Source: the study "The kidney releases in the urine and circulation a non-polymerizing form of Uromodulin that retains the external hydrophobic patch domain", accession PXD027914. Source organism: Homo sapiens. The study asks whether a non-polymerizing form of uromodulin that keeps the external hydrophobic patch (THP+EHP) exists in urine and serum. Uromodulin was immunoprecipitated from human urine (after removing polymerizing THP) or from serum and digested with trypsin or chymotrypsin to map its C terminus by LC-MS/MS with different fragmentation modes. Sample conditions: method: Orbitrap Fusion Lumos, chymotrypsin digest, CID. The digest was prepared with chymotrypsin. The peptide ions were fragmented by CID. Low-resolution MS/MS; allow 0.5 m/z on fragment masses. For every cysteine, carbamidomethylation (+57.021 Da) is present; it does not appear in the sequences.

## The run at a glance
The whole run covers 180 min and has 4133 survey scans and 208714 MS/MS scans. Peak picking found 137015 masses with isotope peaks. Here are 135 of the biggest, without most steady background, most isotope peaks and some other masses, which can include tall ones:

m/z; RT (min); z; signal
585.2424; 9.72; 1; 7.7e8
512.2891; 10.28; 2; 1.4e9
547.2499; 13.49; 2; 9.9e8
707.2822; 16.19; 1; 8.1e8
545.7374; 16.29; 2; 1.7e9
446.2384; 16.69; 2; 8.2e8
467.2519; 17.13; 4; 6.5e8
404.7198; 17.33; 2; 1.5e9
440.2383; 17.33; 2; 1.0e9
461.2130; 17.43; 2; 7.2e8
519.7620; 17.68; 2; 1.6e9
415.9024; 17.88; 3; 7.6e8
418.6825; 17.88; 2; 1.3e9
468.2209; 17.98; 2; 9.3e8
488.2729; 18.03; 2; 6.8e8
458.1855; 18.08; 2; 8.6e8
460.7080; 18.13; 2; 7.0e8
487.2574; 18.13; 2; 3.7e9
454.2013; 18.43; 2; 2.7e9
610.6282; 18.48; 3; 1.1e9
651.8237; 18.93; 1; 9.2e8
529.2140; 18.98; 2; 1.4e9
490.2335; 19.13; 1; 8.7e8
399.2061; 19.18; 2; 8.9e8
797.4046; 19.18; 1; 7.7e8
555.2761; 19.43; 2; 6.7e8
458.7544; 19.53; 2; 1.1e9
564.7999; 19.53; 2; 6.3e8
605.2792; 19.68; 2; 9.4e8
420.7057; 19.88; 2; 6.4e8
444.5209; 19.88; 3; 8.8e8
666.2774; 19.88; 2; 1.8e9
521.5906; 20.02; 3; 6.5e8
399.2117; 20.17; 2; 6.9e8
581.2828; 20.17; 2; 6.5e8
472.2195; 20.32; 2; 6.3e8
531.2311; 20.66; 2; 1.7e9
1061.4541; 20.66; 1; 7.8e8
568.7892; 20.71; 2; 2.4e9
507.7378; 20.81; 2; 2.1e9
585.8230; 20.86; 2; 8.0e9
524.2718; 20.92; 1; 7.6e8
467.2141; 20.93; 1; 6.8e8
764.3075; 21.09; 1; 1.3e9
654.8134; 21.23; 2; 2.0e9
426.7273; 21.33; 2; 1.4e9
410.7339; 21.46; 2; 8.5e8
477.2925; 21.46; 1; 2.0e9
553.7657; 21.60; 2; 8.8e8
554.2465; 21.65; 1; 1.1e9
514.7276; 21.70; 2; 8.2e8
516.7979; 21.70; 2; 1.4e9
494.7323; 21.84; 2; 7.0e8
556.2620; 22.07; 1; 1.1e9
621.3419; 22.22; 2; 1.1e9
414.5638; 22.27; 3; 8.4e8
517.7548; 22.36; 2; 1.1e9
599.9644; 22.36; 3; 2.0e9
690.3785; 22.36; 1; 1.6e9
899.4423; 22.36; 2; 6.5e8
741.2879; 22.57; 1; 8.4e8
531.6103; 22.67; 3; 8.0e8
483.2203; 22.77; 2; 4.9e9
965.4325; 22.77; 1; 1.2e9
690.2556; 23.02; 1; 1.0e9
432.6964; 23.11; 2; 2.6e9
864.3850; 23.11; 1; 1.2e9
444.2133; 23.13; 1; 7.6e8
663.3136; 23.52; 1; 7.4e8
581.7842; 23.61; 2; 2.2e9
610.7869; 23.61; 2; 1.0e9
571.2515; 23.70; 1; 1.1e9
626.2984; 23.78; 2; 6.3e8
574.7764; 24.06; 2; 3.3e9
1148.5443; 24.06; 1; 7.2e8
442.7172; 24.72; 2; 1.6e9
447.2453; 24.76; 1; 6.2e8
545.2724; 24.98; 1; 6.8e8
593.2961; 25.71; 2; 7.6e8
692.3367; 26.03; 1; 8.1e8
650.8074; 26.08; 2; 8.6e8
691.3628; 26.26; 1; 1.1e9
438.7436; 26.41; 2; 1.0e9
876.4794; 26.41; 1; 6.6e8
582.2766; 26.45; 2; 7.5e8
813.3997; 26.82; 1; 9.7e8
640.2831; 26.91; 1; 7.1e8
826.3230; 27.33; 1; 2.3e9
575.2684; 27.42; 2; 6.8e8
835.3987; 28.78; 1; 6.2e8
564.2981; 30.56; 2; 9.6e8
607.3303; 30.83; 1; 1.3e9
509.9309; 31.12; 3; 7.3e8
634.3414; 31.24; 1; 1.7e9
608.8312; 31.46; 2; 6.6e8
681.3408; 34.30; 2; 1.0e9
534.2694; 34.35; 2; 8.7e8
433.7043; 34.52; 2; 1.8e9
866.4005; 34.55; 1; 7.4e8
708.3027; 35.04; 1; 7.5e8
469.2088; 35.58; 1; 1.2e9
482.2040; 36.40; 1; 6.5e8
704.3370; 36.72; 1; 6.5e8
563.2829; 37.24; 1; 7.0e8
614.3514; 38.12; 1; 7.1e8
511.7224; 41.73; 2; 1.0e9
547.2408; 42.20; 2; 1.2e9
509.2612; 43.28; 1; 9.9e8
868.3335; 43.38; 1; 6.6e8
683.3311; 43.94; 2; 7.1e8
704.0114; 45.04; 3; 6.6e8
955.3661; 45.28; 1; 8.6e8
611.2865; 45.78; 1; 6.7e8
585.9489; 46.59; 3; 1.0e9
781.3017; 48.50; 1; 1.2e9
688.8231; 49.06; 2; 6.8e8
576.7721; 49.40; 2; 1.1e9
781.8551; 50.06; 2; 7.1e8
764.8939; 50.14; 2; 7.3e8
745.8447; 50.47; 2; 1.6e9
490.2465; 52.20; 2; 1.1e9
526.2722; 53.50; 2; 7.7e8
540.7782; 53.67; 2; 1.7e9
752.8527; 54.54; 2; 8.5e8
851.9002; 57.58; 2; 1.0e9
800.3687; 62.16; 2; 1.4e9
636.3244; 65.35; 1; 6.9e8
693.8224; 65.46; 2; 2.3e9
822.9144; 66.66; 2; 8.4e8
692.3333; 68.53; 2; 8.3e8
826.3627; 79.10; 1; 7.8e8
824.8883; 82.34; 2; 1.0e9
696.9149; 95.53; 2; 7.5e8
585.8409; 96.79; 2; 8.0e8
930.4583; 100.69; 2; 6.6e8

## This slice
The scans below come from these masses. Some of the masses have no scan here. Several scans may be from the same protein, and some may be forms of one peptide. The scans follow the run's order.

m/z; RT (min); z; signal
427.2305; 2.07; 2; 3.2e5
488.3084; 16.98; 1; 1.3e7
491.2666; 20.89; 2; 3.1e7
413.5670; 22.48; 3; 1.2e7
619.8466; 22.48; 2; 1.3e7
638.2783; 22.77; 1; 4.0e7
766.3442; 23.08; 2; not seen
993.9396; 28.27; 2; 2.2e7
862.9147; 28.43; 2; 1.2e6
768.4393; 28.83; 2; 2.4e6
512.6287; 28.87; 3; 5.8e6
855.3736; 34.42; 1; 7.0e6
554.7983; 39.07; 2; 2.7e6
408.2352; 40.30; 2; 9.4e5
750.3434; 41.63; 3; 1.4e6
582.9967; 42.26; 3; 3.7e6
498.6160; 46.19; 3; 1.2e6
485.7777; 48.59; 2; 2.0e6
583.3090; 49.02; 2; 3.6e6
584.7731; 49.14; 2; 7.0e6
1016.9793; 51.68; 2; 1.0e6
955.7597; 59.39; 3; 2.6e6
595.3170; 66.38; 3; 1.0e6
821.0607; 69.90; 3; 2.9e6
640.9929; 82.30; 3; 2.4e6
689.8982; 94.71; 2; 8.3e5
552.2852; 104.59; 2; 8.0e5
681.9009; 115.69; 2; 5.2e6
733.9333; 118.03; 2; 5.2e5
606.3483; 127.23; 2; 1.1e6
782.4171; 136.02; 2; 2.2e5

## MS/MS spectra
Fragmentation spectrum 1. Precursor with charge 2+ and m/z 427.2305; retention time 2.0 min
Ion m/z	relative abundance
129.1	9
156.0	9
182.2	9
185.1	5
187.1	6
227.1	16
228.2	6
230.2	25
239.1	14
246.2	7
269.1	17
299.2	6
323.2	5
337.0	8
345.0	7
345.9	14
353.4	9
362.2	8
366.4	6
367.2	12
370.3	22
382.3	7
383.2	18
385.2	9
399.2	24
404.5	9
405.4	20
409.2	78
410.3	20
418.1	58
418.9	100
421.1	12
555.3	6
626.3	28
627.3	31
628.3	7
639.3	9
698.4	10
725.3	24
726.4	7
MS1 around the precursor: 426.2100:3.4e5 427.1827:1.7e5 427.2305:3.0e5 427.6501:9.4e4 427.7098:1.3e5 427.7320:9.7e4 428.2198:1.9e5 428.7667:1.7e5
Top hit: KVAVNDAH (prob. 98%)
From: Galectin-3 (LGALS3, P17931)
Fragment matches: {"156.0": "y1", "227.1": "y2", "555.3": "y5", "626.3": "y6", "725.3": "y7", "228.2": "b2", "299.2": "b3", "627.3": "b6", "698.4": "b7", "370.3": "a4", "418.1": "precursor-H2O(2+)", "628.3": "b6 iso1", "726.4": "y7 iso1"}

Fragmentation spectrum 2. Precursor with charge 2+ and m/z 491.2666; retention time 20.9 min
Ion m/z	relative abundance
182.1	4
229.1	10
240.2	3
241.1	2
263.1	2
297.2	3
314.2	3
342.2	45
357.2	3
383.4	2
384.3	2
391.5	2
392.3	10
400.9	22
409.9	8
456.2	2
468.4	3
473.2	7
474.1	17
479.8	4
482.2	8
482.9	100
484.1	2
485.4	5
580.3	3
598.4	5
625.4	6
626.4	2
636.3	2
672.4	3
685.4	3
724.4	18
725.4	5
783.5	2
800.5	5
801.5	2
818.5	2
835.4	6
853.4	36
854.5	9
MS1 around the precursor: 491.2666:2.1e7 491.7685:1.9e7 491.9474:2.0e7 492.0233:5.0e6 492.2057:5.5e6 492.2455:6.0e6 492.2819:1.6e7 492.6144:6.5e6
Top hit: KEVKLSDY (prob. 99%)
From: Peroxiredoxin-2 (PRDX2, P32119)
Fragment matches: {"182.1": "y1", "297.2": "y2", "384.3": "y3", "625.4": "y5", "724.4": "y6", "853.4": "y7", "357.2": "b3", "485.4": "b4", "598.4": "b5", "685.4": "b6", "800.5": "b7", "400.9": "b7(2+)", "835.4": "y7-H2O", "240.2": "b2-H2O", "468.4": "b4-NH3", "580.3": "b5-H2O", "783.5": "b7-NH3", "626.4": "y5 iso1", "725.4": "y6 iso1", "801.5": "b7 iso1", "854.5": "y7 iso1"}

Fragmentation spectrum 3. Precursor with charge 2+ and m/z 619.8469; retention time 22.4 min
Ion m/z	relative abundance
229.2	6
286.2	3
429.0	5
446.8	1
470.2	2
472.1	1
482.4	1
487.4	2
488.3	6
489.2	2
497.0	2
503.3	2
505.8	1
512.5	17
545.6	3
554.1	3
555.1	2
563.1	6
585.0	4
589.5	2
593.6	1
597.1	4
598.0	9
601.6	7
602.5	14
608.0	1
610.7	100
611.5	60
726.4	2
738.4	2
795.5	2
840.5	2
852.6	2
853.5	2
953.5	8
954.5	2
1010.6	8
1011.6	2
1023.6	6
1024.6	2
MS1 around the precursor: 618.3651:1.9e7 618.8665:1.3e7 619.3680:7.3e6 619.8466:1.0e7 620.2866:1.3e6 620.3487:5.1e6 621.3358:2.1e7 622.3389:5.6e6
Top hit: NTPRKEGGLGPL (prob. 99%)
From: Peroxiredoxin-2 (PRDX2, P32119)
Fragment matches: {"229.2": "y2", "286.2": "y3", "1023.6": "y10", "512.5": "y10(2+)", "563.1": "y11(2+)", "726.4": "b6", "840.5": "b8", "953.5": "b9", "1010.6": "b10", "503.3": "y10-H2O(2+)", "610.7": "precursor-H2O(2+)", "954.5": "b9 iso1", "1011.6": "b10 iso1", "1024.6": "y10 iso1"}

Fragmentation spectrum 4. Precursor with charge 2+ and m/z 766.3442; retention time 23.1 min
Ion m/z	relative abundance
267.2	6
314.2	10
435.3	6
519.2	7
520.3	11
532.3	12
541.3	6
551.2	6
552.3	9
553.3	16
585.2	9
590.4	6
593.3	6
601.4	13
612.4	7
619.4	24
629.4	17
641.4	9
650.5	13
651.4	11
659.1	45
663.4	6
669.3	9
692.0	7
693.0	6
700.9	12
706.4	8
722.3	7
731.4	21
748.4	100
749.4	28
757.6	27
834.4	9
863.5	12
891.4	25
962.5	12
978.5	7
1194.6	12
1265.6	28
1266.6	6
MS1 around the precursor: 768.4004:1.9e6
Top hit: HEASEDCISRGGTL (prob. 99%)
From: Tetranectin (CLEC3B, P05452)
Fragment matches: {"590.4": "y6", "863.5": "y8", "978.5": "y9", "1194.6": "y11", "1265.6": "y12", "267.2": "b2", "669.3": "b6", "593.3": "b10(2+)", "650.5": "b12(2+)", "700.9": "b13(2+)", "641.4": "a6 or b12-H2O(2+)", "757.6": "precursor-H2O(2+)", "1266.6": "y12 iso1"}

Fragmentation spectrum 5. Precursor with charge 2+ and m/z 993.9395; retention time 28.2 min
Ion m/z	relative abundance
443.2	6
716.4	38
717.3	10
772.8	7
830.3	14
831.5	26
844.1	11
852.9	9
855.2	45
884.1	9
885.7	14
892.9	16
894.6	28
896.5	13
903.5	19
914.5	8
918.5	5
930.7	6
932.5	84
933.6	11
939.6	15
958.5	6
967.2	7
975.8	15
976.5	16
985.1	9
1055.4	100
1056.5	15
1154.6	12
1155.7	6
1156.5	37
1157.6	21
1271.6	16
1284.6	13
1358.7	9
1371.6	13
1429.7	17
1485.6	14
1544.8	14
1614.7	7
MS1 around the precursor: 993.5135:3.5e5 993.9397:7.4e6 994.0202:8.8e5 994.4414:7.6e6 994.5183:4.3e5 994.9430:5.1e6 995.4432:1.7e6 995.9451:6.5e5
Top hit: TTGIENSKTPQNSADCTY (prob. 99%)
Fragment matches: {"443.2": "y3", "716.4": "y6", "830.3": "y7", "958.5": "y8", "1055.4": "y9", "1156.5": "y10", "1284.6": "y11", "1371.6": "y12", "1485.6": "y13", "1614.7": "y14", "892.9": "y16(2+)", "831.5": "b8", "932.5": "b9", "1271.6": "b12", "1358.7": "b13", "1429.7": "b14", "1544.8": "b15", "772.8": "b15(2+)", "852.9": "b16(2+)", "903.5": "b17(2+)", "884.1": "y16-H2O(2+)", "914.5": "b9-H2O", "985.1": "precursor-H2O(2+)", "717.3": "y6 iso1", "933.6": "b9 iso1", "1056.5": "y9 iso1"}

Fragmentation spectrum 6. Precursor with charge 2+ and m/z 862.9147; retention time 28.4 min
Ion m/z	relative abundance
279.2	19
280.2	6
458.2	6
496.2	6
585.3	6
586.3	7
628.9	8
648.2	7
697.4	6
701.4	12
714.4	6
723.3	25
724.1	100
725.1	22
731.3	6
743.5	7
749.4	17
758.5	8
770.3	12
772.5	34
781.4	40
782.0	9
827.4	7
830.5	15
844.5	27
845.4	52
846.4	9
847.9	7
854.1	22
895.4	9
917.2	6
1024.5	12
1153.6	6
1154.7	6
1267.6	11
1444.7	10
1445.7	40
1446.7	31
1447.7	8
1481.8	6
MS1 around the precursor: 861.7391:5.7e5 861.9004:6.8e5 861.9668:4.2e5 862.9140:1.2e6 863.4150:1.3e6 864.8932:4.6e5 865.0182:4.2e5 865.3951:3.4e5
Top hit: SRSQLEEQAARSAEY (prob. 99%)
From: Keratin, type II cytoskeletal 80 (KRT80, Q6KB66) (or a close relative), a common contaminant
Fragment matches: {"895.4": "y8", "1024.5": "y9", "1153.6": "y10", "1481.8": "y13", "701.4": "b6", "830.5": "b7", "628.9": "b11(2+)", "772.5": "b14(2+)", "749.4": "y7-H2O", "854.1": "precursor-H2O(2+)"}

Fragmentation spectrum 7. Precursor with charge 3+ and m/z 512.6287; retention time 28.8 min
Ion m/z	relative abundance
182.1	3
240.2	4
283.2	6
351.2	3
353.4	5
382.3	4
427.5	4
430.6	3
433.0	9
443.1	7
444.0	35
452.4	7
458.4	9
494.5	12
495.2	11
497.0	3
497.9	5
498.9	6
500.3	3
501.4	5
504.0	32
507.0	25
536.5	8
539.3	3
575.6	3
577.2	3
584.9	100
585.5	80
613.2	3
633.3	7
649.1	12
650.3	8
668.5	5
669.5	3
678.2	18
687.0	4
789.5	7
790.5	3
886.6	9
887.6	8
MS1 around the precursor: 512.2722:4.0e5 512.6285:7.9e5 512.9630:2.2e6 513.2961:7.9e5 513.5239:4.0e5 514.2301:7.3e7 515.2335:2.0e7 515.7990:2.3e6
Top hit: [Gln->pyro-Glu]-QQKPGQPPKRLIY (prob. 99%)
Fragment matches: {"182.1": "y1", "789.5": "y6", "886.6": "y7", "444.0": "y7(2+)", "536.5": "y9(2+)", "584.9": "y10(2+)", "649.1": "y11(2+)", "433.0": "y11(3+)", "240.2": "b2", "678.2": "b12(2+)", "351.2": "b3-NH3", "633.3": "b6-NH3", "507.0": "precursor-H2O(3+)", "790.5": "y6 iso1"}

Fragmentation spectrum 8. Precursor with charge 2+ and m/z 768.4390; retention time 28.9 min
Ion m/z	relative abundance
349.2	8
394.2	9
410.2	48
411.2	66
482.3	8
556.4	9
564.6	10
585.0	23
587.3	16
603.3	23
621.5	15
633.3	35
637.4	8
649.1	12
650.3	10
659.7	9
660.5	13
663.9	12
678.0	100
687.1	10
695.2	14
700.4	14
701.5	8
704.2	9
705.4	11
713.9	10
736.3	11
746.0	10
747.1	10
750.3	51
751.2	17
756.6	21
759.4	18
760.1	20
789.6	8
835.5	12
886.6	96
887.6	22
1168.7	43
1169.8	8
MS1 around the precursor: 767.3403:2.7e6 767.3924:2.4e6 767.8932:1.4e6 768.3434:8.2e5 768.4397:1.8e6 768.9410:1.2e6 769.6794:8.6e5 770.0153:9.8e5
Same neutral mass as scan 7, at another charge and at about the same time. Shared peaks include that scan's b12(2+), y6, y7, y10(2+) and y11(2+).
Top hit: [Gln->pyro-Glu]-QQKPGQPPKRLIY (prob. 99%)
Fragment matches: {"564.6": "y4", "789.6": "y6", "886.6": "y7", "1168.7": "y10", "585.0": "y10(2+)", "649.1": "y11(2+)", "621.5": "b11(2+)", "678.0": "b12(2+)", "633.3": "b6-NH3", "759.4": "precursor-H2O(2+)", "887.6": "y7 iso1", "1169.8": "y10 iso1"}

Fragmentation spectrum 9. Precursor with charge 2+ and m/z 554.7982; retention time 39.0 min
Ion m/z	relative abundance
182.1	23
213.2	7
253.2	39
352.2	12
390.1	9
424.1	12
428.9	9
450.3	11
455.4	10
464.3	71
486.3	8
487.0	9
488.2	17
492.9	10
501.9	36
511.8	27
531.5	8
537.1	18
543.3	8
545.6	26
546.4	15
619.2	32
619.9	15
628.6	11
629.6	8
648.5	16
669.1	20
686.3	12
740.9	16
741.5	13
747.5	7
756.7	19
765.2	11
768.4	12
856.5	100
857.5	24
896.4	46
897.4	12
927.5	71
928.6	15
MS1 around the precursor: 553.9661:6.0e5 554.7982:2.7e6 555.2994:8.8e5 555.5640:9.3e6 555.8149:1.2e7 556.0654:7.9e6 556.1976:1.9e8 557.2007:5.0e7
Top hit: VLKTDEGIAY (prob. 99%)
From: Peroxiredoxin-2 (PRDX2, P32119)
Fragment matches: {"182.1": "y1", "253.2": "y2", "768.4": "y7", "896.4": "y8", "213.2": "b2", "686.3": "b6", "856.5": "b8", "428.9": "b8(2+)", "927.5": "b9", "464.3": "b9(2+)", "545.6": "precursor-H2O(2+)", "857.5": "b8 iso1", "897.4": "y8 iso1", "928.6": "b9 iso1"}

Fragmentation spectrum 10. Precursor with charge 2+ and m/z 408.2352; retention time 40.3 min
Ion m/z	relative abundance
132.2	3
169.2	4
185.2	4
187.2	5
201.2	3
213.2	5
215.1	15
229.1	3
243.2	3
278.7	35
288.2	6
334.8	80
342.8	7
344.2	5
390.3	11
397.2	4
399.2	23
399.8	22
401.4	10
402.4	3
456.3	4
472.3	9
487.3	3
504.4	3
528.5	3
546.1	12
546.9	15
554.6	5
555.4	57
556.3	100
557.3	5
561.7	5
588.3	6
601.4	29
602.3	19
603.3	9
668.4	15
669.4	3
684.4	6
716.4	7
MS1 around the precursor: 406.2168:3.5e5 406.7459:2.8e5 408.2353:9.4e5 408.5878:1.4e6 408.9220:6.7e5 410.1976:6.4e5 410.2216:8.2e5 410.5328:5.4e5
Top hit: VDEALRL (prob. 90%); or VDKVNQI (prob. 5%)
From: Peroxiredoxin-2 (PRDX2, P32119)
Fragment matches (top candidate): {"132.2": "y1", "288.2": "y2", "401.4": "y3", "472.3": "y4", "601.4": "y5", "716.4": "y6", "215.1": "b2", "344.2": "b3", "684.4": "b6", "397.2": "b4-H2O", "187.2": "a2", "399.2": "precursor-H2O(2+)", "402.4": "y3 iso1"}

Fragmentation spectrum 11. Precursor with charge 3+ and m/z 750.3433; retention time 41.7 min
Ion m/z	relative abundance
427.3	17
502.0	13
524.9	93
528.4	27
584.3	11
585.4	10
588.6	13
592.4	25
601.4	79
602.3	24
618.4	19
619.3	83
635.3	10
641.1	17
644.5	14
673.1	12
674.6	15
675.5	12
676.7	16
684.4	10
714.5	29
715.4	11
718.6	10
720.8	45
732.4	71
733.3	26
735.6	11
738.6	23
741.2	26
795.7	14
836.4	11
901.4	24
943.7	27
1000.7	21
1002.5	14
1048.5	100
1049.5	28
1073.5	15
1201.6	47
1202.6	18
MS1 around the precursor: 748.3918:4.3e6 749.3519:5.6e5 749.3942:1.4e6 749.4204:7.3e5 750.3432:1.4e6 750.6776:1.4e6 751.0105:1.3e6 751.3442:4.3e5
Top hit: KNWETEITAQPDGGKTENCA (prob. 90%)
From: Tetranectin (CLEC3B, P05452)
Fragment matches: {"836.4": "y8", "1048.5": "y10", "524.9": "y10(2+)", "901.4": "b7", "1002.5": "b8", "502.0": "b8(2+)", "1073.5": "b9", "1201.6": "b10", "601.4": "b10(2+)", "943.7": "b17(2+)", "1000.7": "b18(2+)", "720.8": "b19(3+)", "592.4": "b10-H2O(2+)", "1049.5": "y10 iso1", "1202.6": "b10 iso1"}

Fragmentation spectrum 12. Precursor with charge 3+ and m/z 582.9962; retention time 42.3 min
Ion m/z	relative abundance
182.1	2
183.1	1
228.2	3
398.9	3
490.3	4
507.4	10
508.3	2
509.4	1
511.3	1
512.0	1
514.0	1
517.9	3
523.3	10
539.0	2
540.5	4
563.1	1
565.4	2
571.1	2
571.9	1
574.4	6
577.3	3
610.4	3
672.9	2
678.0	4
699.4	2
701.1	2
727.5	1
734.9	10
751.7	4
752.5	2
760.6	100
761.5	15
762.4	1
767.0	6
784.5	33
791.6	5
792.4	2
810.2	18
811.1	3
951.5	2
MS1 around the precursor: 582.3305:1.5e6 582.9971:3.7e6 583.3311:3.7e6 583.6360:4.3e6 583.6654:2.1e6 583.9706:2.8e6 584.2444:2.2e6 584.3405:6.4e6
Top hit: KVPAINVNDSVTKSKF (prob. 99%)
From: Adenosylhomocysteinase (AHCY, P23526)
Fragment matches: {"610.4": "y5", "398.9": "y7(2+)", "760.6": "y14(2+)", "507.4": "y14(3+)", "810.2": "y15(2+)", "540.5": "y15(3+)", "228.2": "b2", "951.5": "b9", "791.6": "b15(2+)", "577.3": "precursor-H2O(3+)"}

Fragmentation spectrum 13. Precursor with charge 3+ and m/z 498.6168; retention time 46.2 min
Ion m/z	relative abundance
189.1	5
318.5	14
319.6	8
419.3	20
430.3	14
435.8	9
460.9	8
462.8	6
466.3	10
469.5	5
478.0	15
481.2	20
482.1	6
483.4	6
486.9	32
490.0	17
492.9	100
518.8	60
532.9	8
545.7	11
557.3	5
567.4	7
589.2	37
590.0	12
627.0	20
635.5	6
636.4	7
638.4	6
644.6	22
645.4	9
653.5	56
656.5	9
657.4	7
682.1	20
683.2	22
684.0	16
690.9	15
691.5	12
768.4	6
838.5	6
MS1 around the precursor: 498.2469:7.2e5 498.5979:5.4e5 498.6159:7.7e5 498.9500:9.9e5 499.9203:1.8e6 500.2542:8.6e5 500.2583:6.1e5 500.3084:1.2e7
Top hit: KLDEAVAEAHLGKL (prob. 99%)
From: Adenosylhomocysteinase (AHCY, P23526)
Fragment matches: {"430.3": "y4", "567.4": "y5", "838.5": "y8", "469.5": "y9(2+)", "627.0": "y12(2+)", "683.2": "y13(2+)", "557.3": "b5", "656.5": "b6", "532.9": "b10(2+)", "589.2": "b11(2+)", "682.1": "b13(2+)", "492.9": "precursor-H2O(3+)"}

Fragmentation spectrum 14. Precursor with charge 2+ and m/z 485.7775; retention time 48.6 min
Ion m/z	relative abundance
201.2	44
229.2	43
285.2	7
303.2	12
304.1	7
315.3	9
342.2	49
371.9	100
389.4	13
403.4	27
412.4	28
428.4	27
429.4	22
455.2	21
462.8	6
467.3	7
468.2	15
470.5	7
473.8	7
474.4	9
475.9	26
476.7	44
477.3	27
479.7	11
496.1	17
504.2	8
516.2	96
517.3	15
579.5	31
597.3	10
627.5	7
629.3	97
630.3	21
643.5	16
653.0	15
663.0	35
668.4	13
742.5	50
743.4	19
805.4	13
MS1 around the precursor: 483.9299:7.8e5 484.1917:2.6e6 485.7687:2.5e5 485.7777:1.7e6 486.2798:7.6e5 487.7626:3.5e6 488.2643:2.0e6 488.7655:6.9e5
Top hit: DIILGRHF (prob. 99%)
From: Adenosylhomocysteinase (AHCY, P23526)
Fragment matches: {"303.2": "y2", "516.2": "y4", "629.3": "y5", "315.3": "y5(2+)", "742.5": "y6", "371.9": "y6(2+)", "428.4": "y7(2+)", "229.2": "b2", "342.2": "b3", "455.2": "b4", "668.4": "b6", "805.4": "b7", "403.4": "b7(2+)", "285.2": "y2-H2O", "201.2": "a2", "476.7": "precursor-H2O(2+)", "517.3": "y4 iso1", "630.3": "y5 iso1", "743.4": "y6 iso1"}

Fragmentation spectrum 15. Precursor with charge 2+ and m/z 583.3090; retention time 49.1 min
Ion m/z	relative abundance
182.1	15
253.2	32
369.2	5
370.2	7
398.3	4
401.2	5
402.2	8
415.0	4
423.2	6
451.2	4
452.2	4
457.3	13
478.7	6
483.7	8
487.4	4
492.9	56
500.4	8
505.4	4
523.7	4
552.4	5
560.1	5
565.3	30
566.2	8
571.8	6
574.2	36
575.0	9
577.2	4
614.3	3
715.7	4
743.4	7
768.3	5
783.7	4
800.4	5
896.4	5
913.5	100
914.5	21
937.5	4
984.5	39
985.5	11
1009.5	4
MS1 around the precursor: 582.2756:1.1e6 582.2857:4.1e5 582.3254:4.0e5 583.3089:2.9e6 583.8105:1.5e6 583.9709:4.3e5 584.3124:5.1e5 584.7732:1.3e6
Relative to scan 9, this peptide measures about 57.02 Da heavier. The peaks in common include that scan's y1, y2 and y7. Moved by the same mass, divided by the ion's charge: scan 9's b6 to 743.4 (b7 here), b8 to 913.5 (b9 here), b8(2+) to 457.3 (b9(2+) here), b9 to 984.5 (b10 here), b9(2+) to 492.9 (b10(2+) here).
Top hit: GVLKTDEGIAY (prob. 99%)
From: Peroxiredoxin-2 (PRDX2, P32119)
Fragment matches: {"182.1": "y1", "253.2": "y2", "423.2": "y4", "768.3": "y7", "1009.5": "y9", "505.4": "y9(2+)", "398.3": "b4", "614.3": "b6", "743.4": "b7", "800.4": "b8", "913.5": "b9", "457.3": "b9(2+)", "984.5": "b10", "492.9": "b10(2+)", "370.2": "a4", "574.2": "precursor-H2O(2+)", "914.5": "b9 iso1", "985.5": "b10 iso1"}

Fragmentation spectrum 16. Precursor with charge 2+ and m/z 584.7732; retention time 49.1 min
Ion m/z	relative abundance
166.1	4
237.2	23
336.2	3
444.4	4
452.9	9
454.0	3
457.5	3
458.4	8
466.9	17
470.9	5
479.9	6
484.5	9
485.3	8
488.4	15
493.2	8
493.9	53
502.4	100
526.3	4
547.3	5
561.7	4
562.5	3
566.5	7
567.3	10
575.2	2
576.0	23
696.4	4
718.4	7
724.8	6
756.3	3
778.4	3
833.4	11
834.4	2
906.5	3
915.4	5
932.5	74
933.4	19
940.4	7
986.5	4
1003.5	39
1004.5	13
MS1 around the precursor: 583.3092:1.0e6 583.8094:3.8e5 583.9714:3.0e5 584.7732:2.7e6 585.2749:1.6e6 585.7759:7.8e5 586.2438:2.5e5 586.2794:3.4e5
Top hit: DFQRGNDVAF (prob. 99%)
From: Galectin-3 (LGALS3, P17931)
Fragment matches: {"166.1": "y1", "237.2": "y2", "336.2": "y3", "778.4": "y7", "906.5": "y8", "718.4": "b6", "833.4": "b7", "932.5": "b8", "466.9": "b8(2+)", "1003.5": "b9", "502.4": "b9(2+)", "915.4": "b8-NH3", "986.5": "b9-NH3", "576.0": "precursor-H2O(2+)", "834.4": "b7 iso1", "933.4": "b8 iso1", "1004.5": "b9 iso1"}

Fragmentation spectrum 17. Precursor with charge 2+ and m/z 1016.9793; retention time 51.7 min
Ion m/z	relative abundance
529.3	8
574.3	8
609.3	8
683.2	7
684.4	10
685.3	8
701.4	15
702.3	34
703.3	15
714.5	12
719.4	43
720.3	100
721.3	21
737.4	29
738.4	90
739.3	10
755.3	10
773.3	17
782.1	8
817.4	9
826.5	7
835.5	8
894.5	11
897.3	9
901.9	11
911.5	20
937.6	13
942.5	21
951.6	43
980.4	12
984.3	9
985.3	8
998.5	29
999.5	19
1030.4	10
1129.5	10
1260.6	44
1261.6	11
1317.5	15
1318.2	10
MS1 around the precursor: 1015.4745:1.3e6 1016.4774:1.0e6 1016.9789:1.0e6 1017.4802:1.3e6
Top hit: ETEITAQPDGGKTENCAVL (prob. 90%)
From: Tetranectin (CLEC3B, P05452)
Fragment matches: {"1260.6": "y12", "574.3": "b5", "773.3": "b7", "951.6": "b18(2+)", "1030.4": "y10-H2O", "755.3": "b7-H2O", "901.9": "y17(2+) or b17(2+)", "1261.6": "y12 iso1"}

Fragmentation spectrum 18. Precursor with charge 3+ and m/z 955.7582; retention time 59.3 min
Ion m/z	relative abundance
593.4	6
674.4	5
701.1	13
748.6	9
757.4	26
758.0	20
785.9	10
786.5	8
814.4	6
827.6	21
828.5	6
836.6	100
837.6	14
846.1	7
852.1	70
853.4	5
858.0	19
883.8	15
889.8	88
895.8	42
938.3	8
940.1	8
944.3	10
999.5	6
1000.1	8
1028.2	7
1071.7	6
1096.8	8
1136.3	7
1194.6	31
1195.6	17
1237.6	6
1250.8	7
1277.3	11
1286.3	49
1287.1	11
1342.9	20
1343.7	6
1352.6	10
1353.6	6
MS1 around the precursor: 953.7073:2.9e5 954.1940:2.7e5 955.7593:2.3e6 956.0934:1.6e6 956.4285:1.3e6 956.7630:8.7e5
Top hit: HEASEDCISRGGTLGTPQTGSENDALY (prob. 90%)
From: Tetranectin (CLEC3B, P05452)
Fragment matches: {"1194.6": "y11", "1352.6": "y13", "593.4": "b10(2+)", "701.1": "b13(2+)", "757.4": "b14(2+)", "785.9": "b15(2+)", "836.6": "b16(2+)", "999.5": "b19(2+)", "1028.2": "b20(2+)", "1071.7": "b21(2+)", "1136.3": "b22(2+)", "1250.8": "b24(2+)", "1286.3": "b25(2+)", "858.0": "b25(3+)", "1342.9": "b26(2+)", "895.8": "b26(3+)", "748.6": "b14-H2O(2+)", "827.6": "b16-H2O(2+)", "940.1": "b18-H2O(2+)", "1195.6": "y11 iso1", "1353.6": "y13 iso1"}

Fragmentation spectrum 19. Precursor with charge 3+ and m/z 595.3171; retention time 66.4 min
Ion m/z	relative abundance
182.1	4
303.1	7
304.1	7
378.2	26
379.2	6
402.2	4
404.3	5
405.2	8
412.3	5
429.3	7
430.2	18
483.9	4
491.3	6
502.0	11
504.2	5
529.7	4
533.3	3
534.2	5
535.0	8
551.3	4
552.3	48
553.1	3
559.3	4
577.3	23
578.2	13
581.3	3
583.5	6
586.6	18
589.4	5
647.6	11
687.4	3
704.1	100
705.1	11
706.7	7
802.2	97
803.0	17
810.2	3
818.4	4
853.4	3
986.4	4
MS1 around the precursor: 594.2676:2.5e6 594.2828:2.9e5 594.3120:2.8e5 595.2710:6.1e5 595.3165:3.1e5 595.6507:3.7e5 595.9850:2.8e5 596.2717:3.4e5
Top hit: STQDHAAAAIAKAGIPVY (prob. 90%)
From: Adenosylhomocysteinase (AHCY, P23526)
Fragment matches: {"182.1": "y1", "378.2": "y3", "491.3": "y4", "818.4": "y8", "853.4": "b9", "483.9": "b10(2+)", "583.5": "b12(2+)", "647.6": "b14(2+)", "704.1": "b15(2+)", "802.2": "b17(2+)", "535.0": "b17(3+)", "551.3": "b5-H2O", "552.3": "b5-NH3", "502.0": "y10(2+) or b16(3+)", "589.4": "precursor-H2O(3+)", "379.2": "y3 iso1", "553.1": "b5-NH3 iso1"}

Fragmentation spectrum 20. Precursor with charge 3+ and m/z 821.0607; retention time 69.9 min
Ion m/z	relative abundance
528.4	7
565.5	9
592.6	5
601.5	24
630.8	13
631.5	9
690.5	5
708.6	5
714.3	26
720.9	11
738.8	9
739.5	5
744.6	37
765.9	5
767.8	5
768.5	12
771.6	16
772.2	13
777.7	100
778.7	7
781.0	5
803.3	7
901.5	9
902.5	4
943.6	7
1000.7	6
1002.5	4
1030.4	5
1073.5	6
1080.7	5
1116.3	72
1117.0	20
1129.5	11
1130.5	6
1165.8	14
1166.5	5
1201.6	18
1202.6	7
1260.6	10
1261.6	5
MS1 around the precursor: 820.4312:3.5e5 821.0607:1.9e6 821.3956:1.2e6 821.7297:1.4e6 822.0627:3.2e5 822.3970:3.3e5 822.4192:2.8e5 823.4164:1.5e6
Against scan 11, this peptide measures about 212.15 Da heavier. Recurring here: scan 11's b7, b8, b9, b10, b10(2+), b18(2+) and b19(3+). Moved by the same mass, divided by the ion's charge: that scan's y10 to 1260.6 (y12 here), y10(2+) to 630.8 (y12(2+) here).
Top hit: KNWETEITAQPDGGKTENCAVL (prob. 90%)
From: Tetranectin (CLEC3B, P05452)
Fragment matches: {"1260.6": "y12", "630.8": "y12(2+)", "781.0": "y15(2+)", "901.5": "b7", "1002.5": "b8", "1073.5": "b9", "1201.6": "b10", "601.5": "b10(2+)", "1000.7": "b18(2+)", "1080.7": "b19(2+)", "720.9": "b19(3+)", "1116.3": "b20(2+)", "744.6": "b20(3+)", "1165.8": "b21(2+)", "777.7": "b21(3+)", "902.5": "b7 iso1", "1202.6": "b10 iso1", "1261.6": "y12 iso1"}

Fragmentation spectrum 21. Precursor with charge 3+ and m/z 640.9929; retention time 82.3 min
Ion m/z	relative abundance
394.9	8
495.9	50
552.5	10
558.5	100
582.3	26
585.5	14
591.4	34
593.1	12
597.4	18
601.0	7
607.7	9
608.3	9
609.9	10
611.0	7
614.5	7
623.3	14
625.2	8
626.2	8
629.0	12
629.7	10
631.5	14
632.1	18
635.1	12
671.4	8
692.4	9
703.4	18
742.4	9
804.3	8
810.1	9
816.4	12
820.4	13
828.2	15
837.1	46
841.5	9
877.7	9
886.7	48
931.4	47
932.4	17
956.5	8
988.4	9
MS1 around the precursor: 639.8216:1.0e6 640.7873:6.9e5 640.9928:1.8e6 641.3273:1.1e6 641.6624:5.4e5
Top hit: GCRESLIDGIKRATDVM (prob. 99%)
From: Adenosylhomocysteinase (AHCY, P23526)
Fragment matches: {"692.4": "y6", "820.4": "y7", "495.9": "y9(2+)", "609.9": "y11(2+)", "703.4": "b6", "816.4": "b7", "931.4": "b8", "988.4": "b9", "837.1": "b15(2+)", "558.5": "b15(3+)", "886.7": "b16(2+)", "591.4": "b16(3+)", "601.0": "y11-H2O(2+)", "635.1": "precursor-H2O(3+)"}

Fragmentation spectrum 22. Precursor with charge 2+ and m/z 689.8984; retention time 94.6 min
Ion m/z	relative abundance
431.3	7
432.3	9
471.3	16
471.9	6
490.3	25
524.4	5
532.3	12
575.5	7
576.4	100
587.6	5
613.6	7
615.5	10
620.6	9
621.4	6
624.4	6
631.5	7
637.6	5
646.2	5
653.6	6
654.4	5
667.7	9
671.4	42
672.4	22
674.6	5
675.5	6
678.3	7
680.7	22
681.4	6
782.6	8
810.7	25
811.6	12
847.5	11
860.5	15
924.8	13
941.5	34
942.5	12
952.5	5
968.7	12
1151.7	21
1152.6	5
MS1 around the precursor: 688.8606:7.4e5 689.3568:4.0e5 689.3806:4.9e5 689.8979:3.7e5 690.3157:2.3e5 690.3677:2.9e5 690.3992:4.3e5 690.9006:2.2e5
Top hit: NLPLPGGVVPRM[Oxidation]L (prob. 90%)
From: Galectin-3 (LGALS3, P17931)
Fragment matches: {"532.3": "y4", "941.5": "y9", "471.3": "y9(2+)", "1151.7": "y11", "576.4": "y11(2+)", "847.5": "b9", "621.4": "a7", "680.7": "precursor-H2O(2+)", "942.5": "y9 iso1", "1152.6": "y11 iso1"}

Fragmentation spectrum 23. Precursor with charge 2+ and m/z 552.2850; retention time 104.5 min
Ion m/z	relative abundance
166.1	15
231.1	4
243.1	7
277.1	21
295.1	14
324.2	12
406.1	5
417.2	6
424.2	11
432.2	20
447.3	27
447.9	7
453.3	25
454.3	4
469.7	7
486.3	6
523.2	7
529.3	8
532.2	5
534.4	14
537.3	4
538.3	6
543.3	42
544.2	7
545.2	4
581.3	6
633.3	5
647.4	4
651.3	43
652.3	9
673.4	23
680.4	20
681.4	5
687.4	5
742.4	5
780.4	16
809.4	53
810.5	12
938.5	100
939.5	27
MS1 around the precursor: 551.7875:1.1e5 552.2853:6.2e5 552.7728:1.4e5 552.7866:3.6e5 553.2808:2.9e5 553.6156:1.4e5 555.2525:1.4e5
Top hit: [Gln->pyro-Glu]-QVLEKVEEF (prob. 99%)
From: Keratin, type II cytoskeletal 80 (KRT80, Q6KB66) (or a close relative), a common contaminant
Fragment matches: {"166.1": "y1", "295.1": "y2", "424.2": "y3", "523.2": "y4", "651.3": "y5", "780.4": "y6", "447.3": "y7(2+)", "324.2": "b3", "453.3": "b4", "581.3": "b5", "680.4": "b6", "809.4": "b7", "938.5": "b8", "469.7": "b8(2+)", "277.1": "y2-H2O", "406.1": "y3-H2O", "633.3": "y5-H2O", "543.3": "precursor-H2O(2+)", "454.3": "b4 iso1", "652.3": "y5 iso1", "681.4": "b6 iso1", "810.5": "b7 iso1", "939.5": "b8 iso1"}

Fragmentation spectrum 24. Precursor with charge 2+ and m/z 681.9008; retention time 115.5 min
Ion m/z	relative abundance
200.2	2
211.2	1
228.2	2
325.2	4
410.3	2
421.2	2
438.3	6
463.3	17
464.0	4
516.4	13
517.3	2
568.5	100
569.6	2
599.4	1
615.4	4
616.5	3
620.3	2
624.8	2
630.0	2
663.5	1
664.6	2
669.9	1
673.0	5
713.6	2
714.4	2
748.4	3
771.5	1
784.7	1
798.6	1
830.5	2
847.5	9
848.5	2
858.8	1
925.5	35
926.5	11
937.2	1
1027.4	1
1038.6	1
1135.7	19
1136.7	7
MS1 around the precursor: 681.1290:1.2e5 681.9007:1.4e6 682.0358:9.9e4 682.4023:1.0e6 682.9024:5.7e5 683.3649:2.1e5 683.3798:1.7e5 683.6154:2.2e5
Compared with scan 22, this peptide measures about 16.00 Da lighter. Recurring here: scan 22's b9. Moved by the same mass, divided by the ion's charge: scan 22's y4 to 516.4, y9 to 925.5, y9(2+) to 463.3, y11 to 1135.7, y11(2+) to 568.5.
Top hit: NLPLPGGVVPRML (prob. 99%)
From: Galectin-3 (LGALS3, P17931)
Fragment matches: {"516.4": "y4", "615.4": "y5", "925.5": "y9", "463.3": "y9(2+)", "1135.7": "y11", "568.5": "y11(2+)", "228.2": "b2", "325.2": "b3", "438.3": "b4", "748.4": "b8", "847.5": "b9", "421.2": "b4-NH3", "830.5": "b9-NH3", "200.2": "a2", "410.3": "a4", "673.0": "precursor-H2O(2+)", "848.5": "b9 iso1", "926.5": "y9 iso1", "1136.7": "y11 iso1"}

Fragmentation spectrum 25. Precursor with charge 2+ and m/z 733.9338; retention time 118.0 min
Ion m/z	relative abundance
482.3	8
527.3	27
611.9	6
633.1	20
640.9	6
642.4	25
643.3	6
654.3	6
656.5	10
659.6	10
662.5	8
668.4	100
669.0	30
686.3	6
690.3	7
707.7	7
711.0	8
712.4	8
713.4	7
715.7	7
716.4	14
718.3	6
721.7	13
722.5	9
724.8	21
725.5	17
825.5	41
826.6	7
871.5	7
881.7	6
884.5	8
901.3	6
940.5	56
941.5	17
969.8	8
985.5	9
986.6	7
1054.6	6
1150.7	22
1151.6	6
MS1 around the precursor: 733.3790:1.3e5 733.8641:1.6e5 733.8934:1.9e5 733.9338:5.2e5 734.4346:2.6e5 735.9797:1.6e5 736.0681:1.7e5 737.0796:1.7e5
Top hit: RVIITEIDPINAL (prob. 99%)
From: Adenosylhomocysteinase (AHCY, P23526)
Fragment matches: {"527.3": "y5", "642.4": "y6", "884.5": "y8", "985.5": "y9", "482.3": "b4", "712.4": "b6", "825.5": "b7", "940.5": "b8", "1150.7": "b10", "633.1": "b11(2+)", "668.4": "b12(2+)", "724.8": "precursor-H2O(2+)", "643.3": "y6 iso1", "826.6": "b7 iso1", "941.5": "b8 iso1", "986.6": "y9 iso1", "1151.6": "b10 iso1"}

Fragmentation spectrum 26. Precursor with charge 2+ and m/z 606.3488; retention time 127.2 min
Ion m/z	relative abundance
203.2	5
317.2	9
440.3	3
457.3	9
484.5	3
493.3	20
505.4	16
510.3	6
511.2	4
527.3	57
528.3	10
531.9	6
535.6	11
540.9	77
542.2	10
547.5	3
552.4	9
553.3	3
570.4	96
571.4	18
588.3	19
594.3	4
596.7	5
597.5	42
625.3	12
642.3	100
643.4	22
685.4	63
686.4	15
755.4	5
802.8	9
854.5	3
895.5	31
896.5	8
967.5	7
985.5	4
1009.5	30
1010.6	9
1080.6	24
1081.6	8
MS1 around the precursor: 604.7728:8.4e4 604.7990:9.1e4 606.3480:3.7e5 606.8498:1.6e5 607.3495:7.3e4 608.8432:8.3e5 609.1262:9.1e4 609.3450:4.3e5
Relative to scan 25, the neutral mass is about 255.17 Da lighter. The peaks in common include scan 25's y5, y6 and y9. Moved by the same mass: that scan's b6 to 457.3 (b4 here), b7 to 570.4 (b5 here), b8 to 685.4 (b6 here), b10 to 895.5 (b8 here).
Top hit: IITEIDPINAL (prob. 99%)
From: Adenosylhomocysteinase (AHCY, P23526)
Fragment matches: {"203.2": "y2", "317.2": "y3", "527.3": "y5", "642.3": "y6", "755.4": "y7", "985.5": "y9", "457.3": "b4", "570.4": "b5", "685.4": "b6", "895.5": "b8", "1009.5": "b9", "1080.6": "b10", "510.3": "y5-NH3", "625.3": "y6-NH3", "967.5": "y9-H2O", "440.3": "b4-NH3", "552.4": "b5-H2O", "597.5": "precursor-H2O(2+)", "528.3": "y5 iso1", "571.4": "b5 iso1", "643.4": "y6 iso1", "686.4": "b6 iso1", "896.5": "b8 iso1", "1010.6": "b9 iso1"}

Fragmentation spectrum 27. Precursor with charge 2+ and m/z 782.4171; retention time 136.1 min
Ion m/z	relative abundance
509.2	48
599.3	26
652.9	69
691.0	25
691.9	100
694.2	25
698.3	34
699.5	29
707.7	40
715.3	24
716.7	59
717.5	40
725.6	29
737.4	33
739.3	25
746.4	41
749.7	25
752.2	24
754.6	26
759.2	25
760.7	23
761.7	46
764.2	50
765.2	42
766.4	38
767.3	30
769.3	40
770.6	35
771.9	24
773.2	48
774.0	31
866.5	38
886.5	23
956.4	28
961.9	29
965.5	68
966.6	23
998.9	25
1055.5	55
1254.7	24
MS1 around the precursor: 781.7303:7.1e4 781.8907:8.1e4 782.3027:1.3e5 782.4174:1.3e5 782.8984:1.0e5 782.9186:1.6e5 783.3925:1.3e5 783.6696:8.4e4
Top hit: IDLSGIVEEVKAQY (prob. 99%)
From: Keratin, type II cytoskeletal 80 (KRT80, Q6KB66) (or a close relative), a common contaminant
Fragment matches: {"509.2": "y4", "737.4": "y6", "866.5": "y7", "965.5": "y8", "599.3": "b6", "698.3": "b7", "956.4": "b9", "1055.5": "b10", "1254.7": "b12", "691.9": "b13(2+)", "773.2": "precursor-H2O(2+)", "966.6": "y8 iso1"}

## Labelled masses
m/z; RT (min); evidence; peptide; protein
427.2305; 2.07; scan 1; KVAVNDAH; LGALS3
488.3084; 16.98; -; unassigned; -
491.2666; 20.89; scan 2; KEVKLSDY; PRDX2
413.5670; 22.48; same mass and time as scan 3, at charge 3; NTPRKEGGLGPL; PRDX2
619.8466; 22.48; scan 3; NTPRKEGGLGPL; PRDX2
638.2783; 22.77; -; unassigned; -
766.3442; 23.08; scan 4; HEASEDCISRGGTL; CLEC3B
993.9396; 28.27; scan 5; TTGIENSKTPQNSADCTY; -
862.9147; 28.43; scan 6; SRSQLEEQAARSAEY; KRT80 (or a close relative), a contaminant
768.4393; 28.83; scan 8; [Gln->pyro-Glu]-QQKPGQPPKRLIY; -
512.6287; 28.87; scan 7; [Gln->pyro-Glu]-QQKPGQPPKRLIY; -
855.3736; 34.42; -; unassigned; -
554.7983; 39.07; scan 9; VLKTDEGIAY; PRDX2
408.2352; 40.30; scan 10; VDEALRL; PRDX2
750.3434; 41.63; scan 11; KNWETEITAQPDGGKTENCA; CLEC3B
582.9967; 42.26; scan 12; KVPAINVNDSVTKSKF; AHCY
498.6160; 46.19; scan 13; KLDEAVAEAHLGKL; AHCY
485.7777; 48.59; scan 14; DIILGRHF; AHCY
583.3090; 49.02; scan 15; GVLKTDEGIAY; PRDX2
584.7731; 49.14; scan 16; DFQRGNDVAF; LGALS3
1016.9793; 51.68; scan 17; ETEITAQPDGGKTENCAVL; CLEC3B
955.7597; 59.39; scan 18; HEASEDCISRGGTLGTPQTGSENDALY; CLEC3B
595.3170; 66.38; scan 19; STQDHAAAAIAKAGIPVY; AHCY
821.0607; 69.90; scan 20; KNWETEITAQPDGGKTENCAVL; CLEC3B
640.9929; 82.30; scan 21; GCRESLIDGIKRATDVM; AHCY
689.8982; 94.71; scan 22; NLPLPGGVVPRM[Oxidation]L; LGALS3
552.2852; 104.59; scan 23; [Gln->pyro-Glu]-QVLEKVEEF; KRT80 (or a close relative), a contaminant
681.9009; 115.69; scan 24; NLPLPGGVVPRML; LGALS3
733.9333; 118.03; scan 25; RVIITEIDPINAL; AHCY
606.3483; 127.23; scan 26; IITEIDPINAL; AHCY
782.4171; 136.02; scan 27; IDLSGIVEEVKAQY; KRT80 (or a close relative), a contaminant

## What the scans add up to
- Scans 1, 16, 22 and 24: 3 peptides of Galectin-3 (LGALS3, P17931). These scans cover residues 119-131, 148-157 and 210-217 of its 250 residues.
- Scans 2, 3, 9, 10 and 15: 5 peptides of Peroxiredoxin-2 (PRDX2, P32119). These scans cover residues 26-33, 88-99, 116-126 and 152-158 of its 198 residues.
- Scans 4, 11, 17, 18 and 20: 5 peptides of Tetranectin (CLEC3B, P05452). These scans cover residues 92-118 and 155-176 of its 202 residues.
- Scans 6, 23 and 27: 3 peptides of Keratin, type II cytoskeletal 80 (KRT80, Q6KB66), a common contaminant. These scans cover residues 159-167, 246-259 and 274-288 of its 452 residues.
- Scans 12, 13, 14, 19, 21, 25 and 26: 7 peptides of Adenosylhomocysteinase (AHCY, P23526). These scans cover residues 83-100, 174-189, 194-210, 238-250, 280-287 and 389-402 of its 432 residues.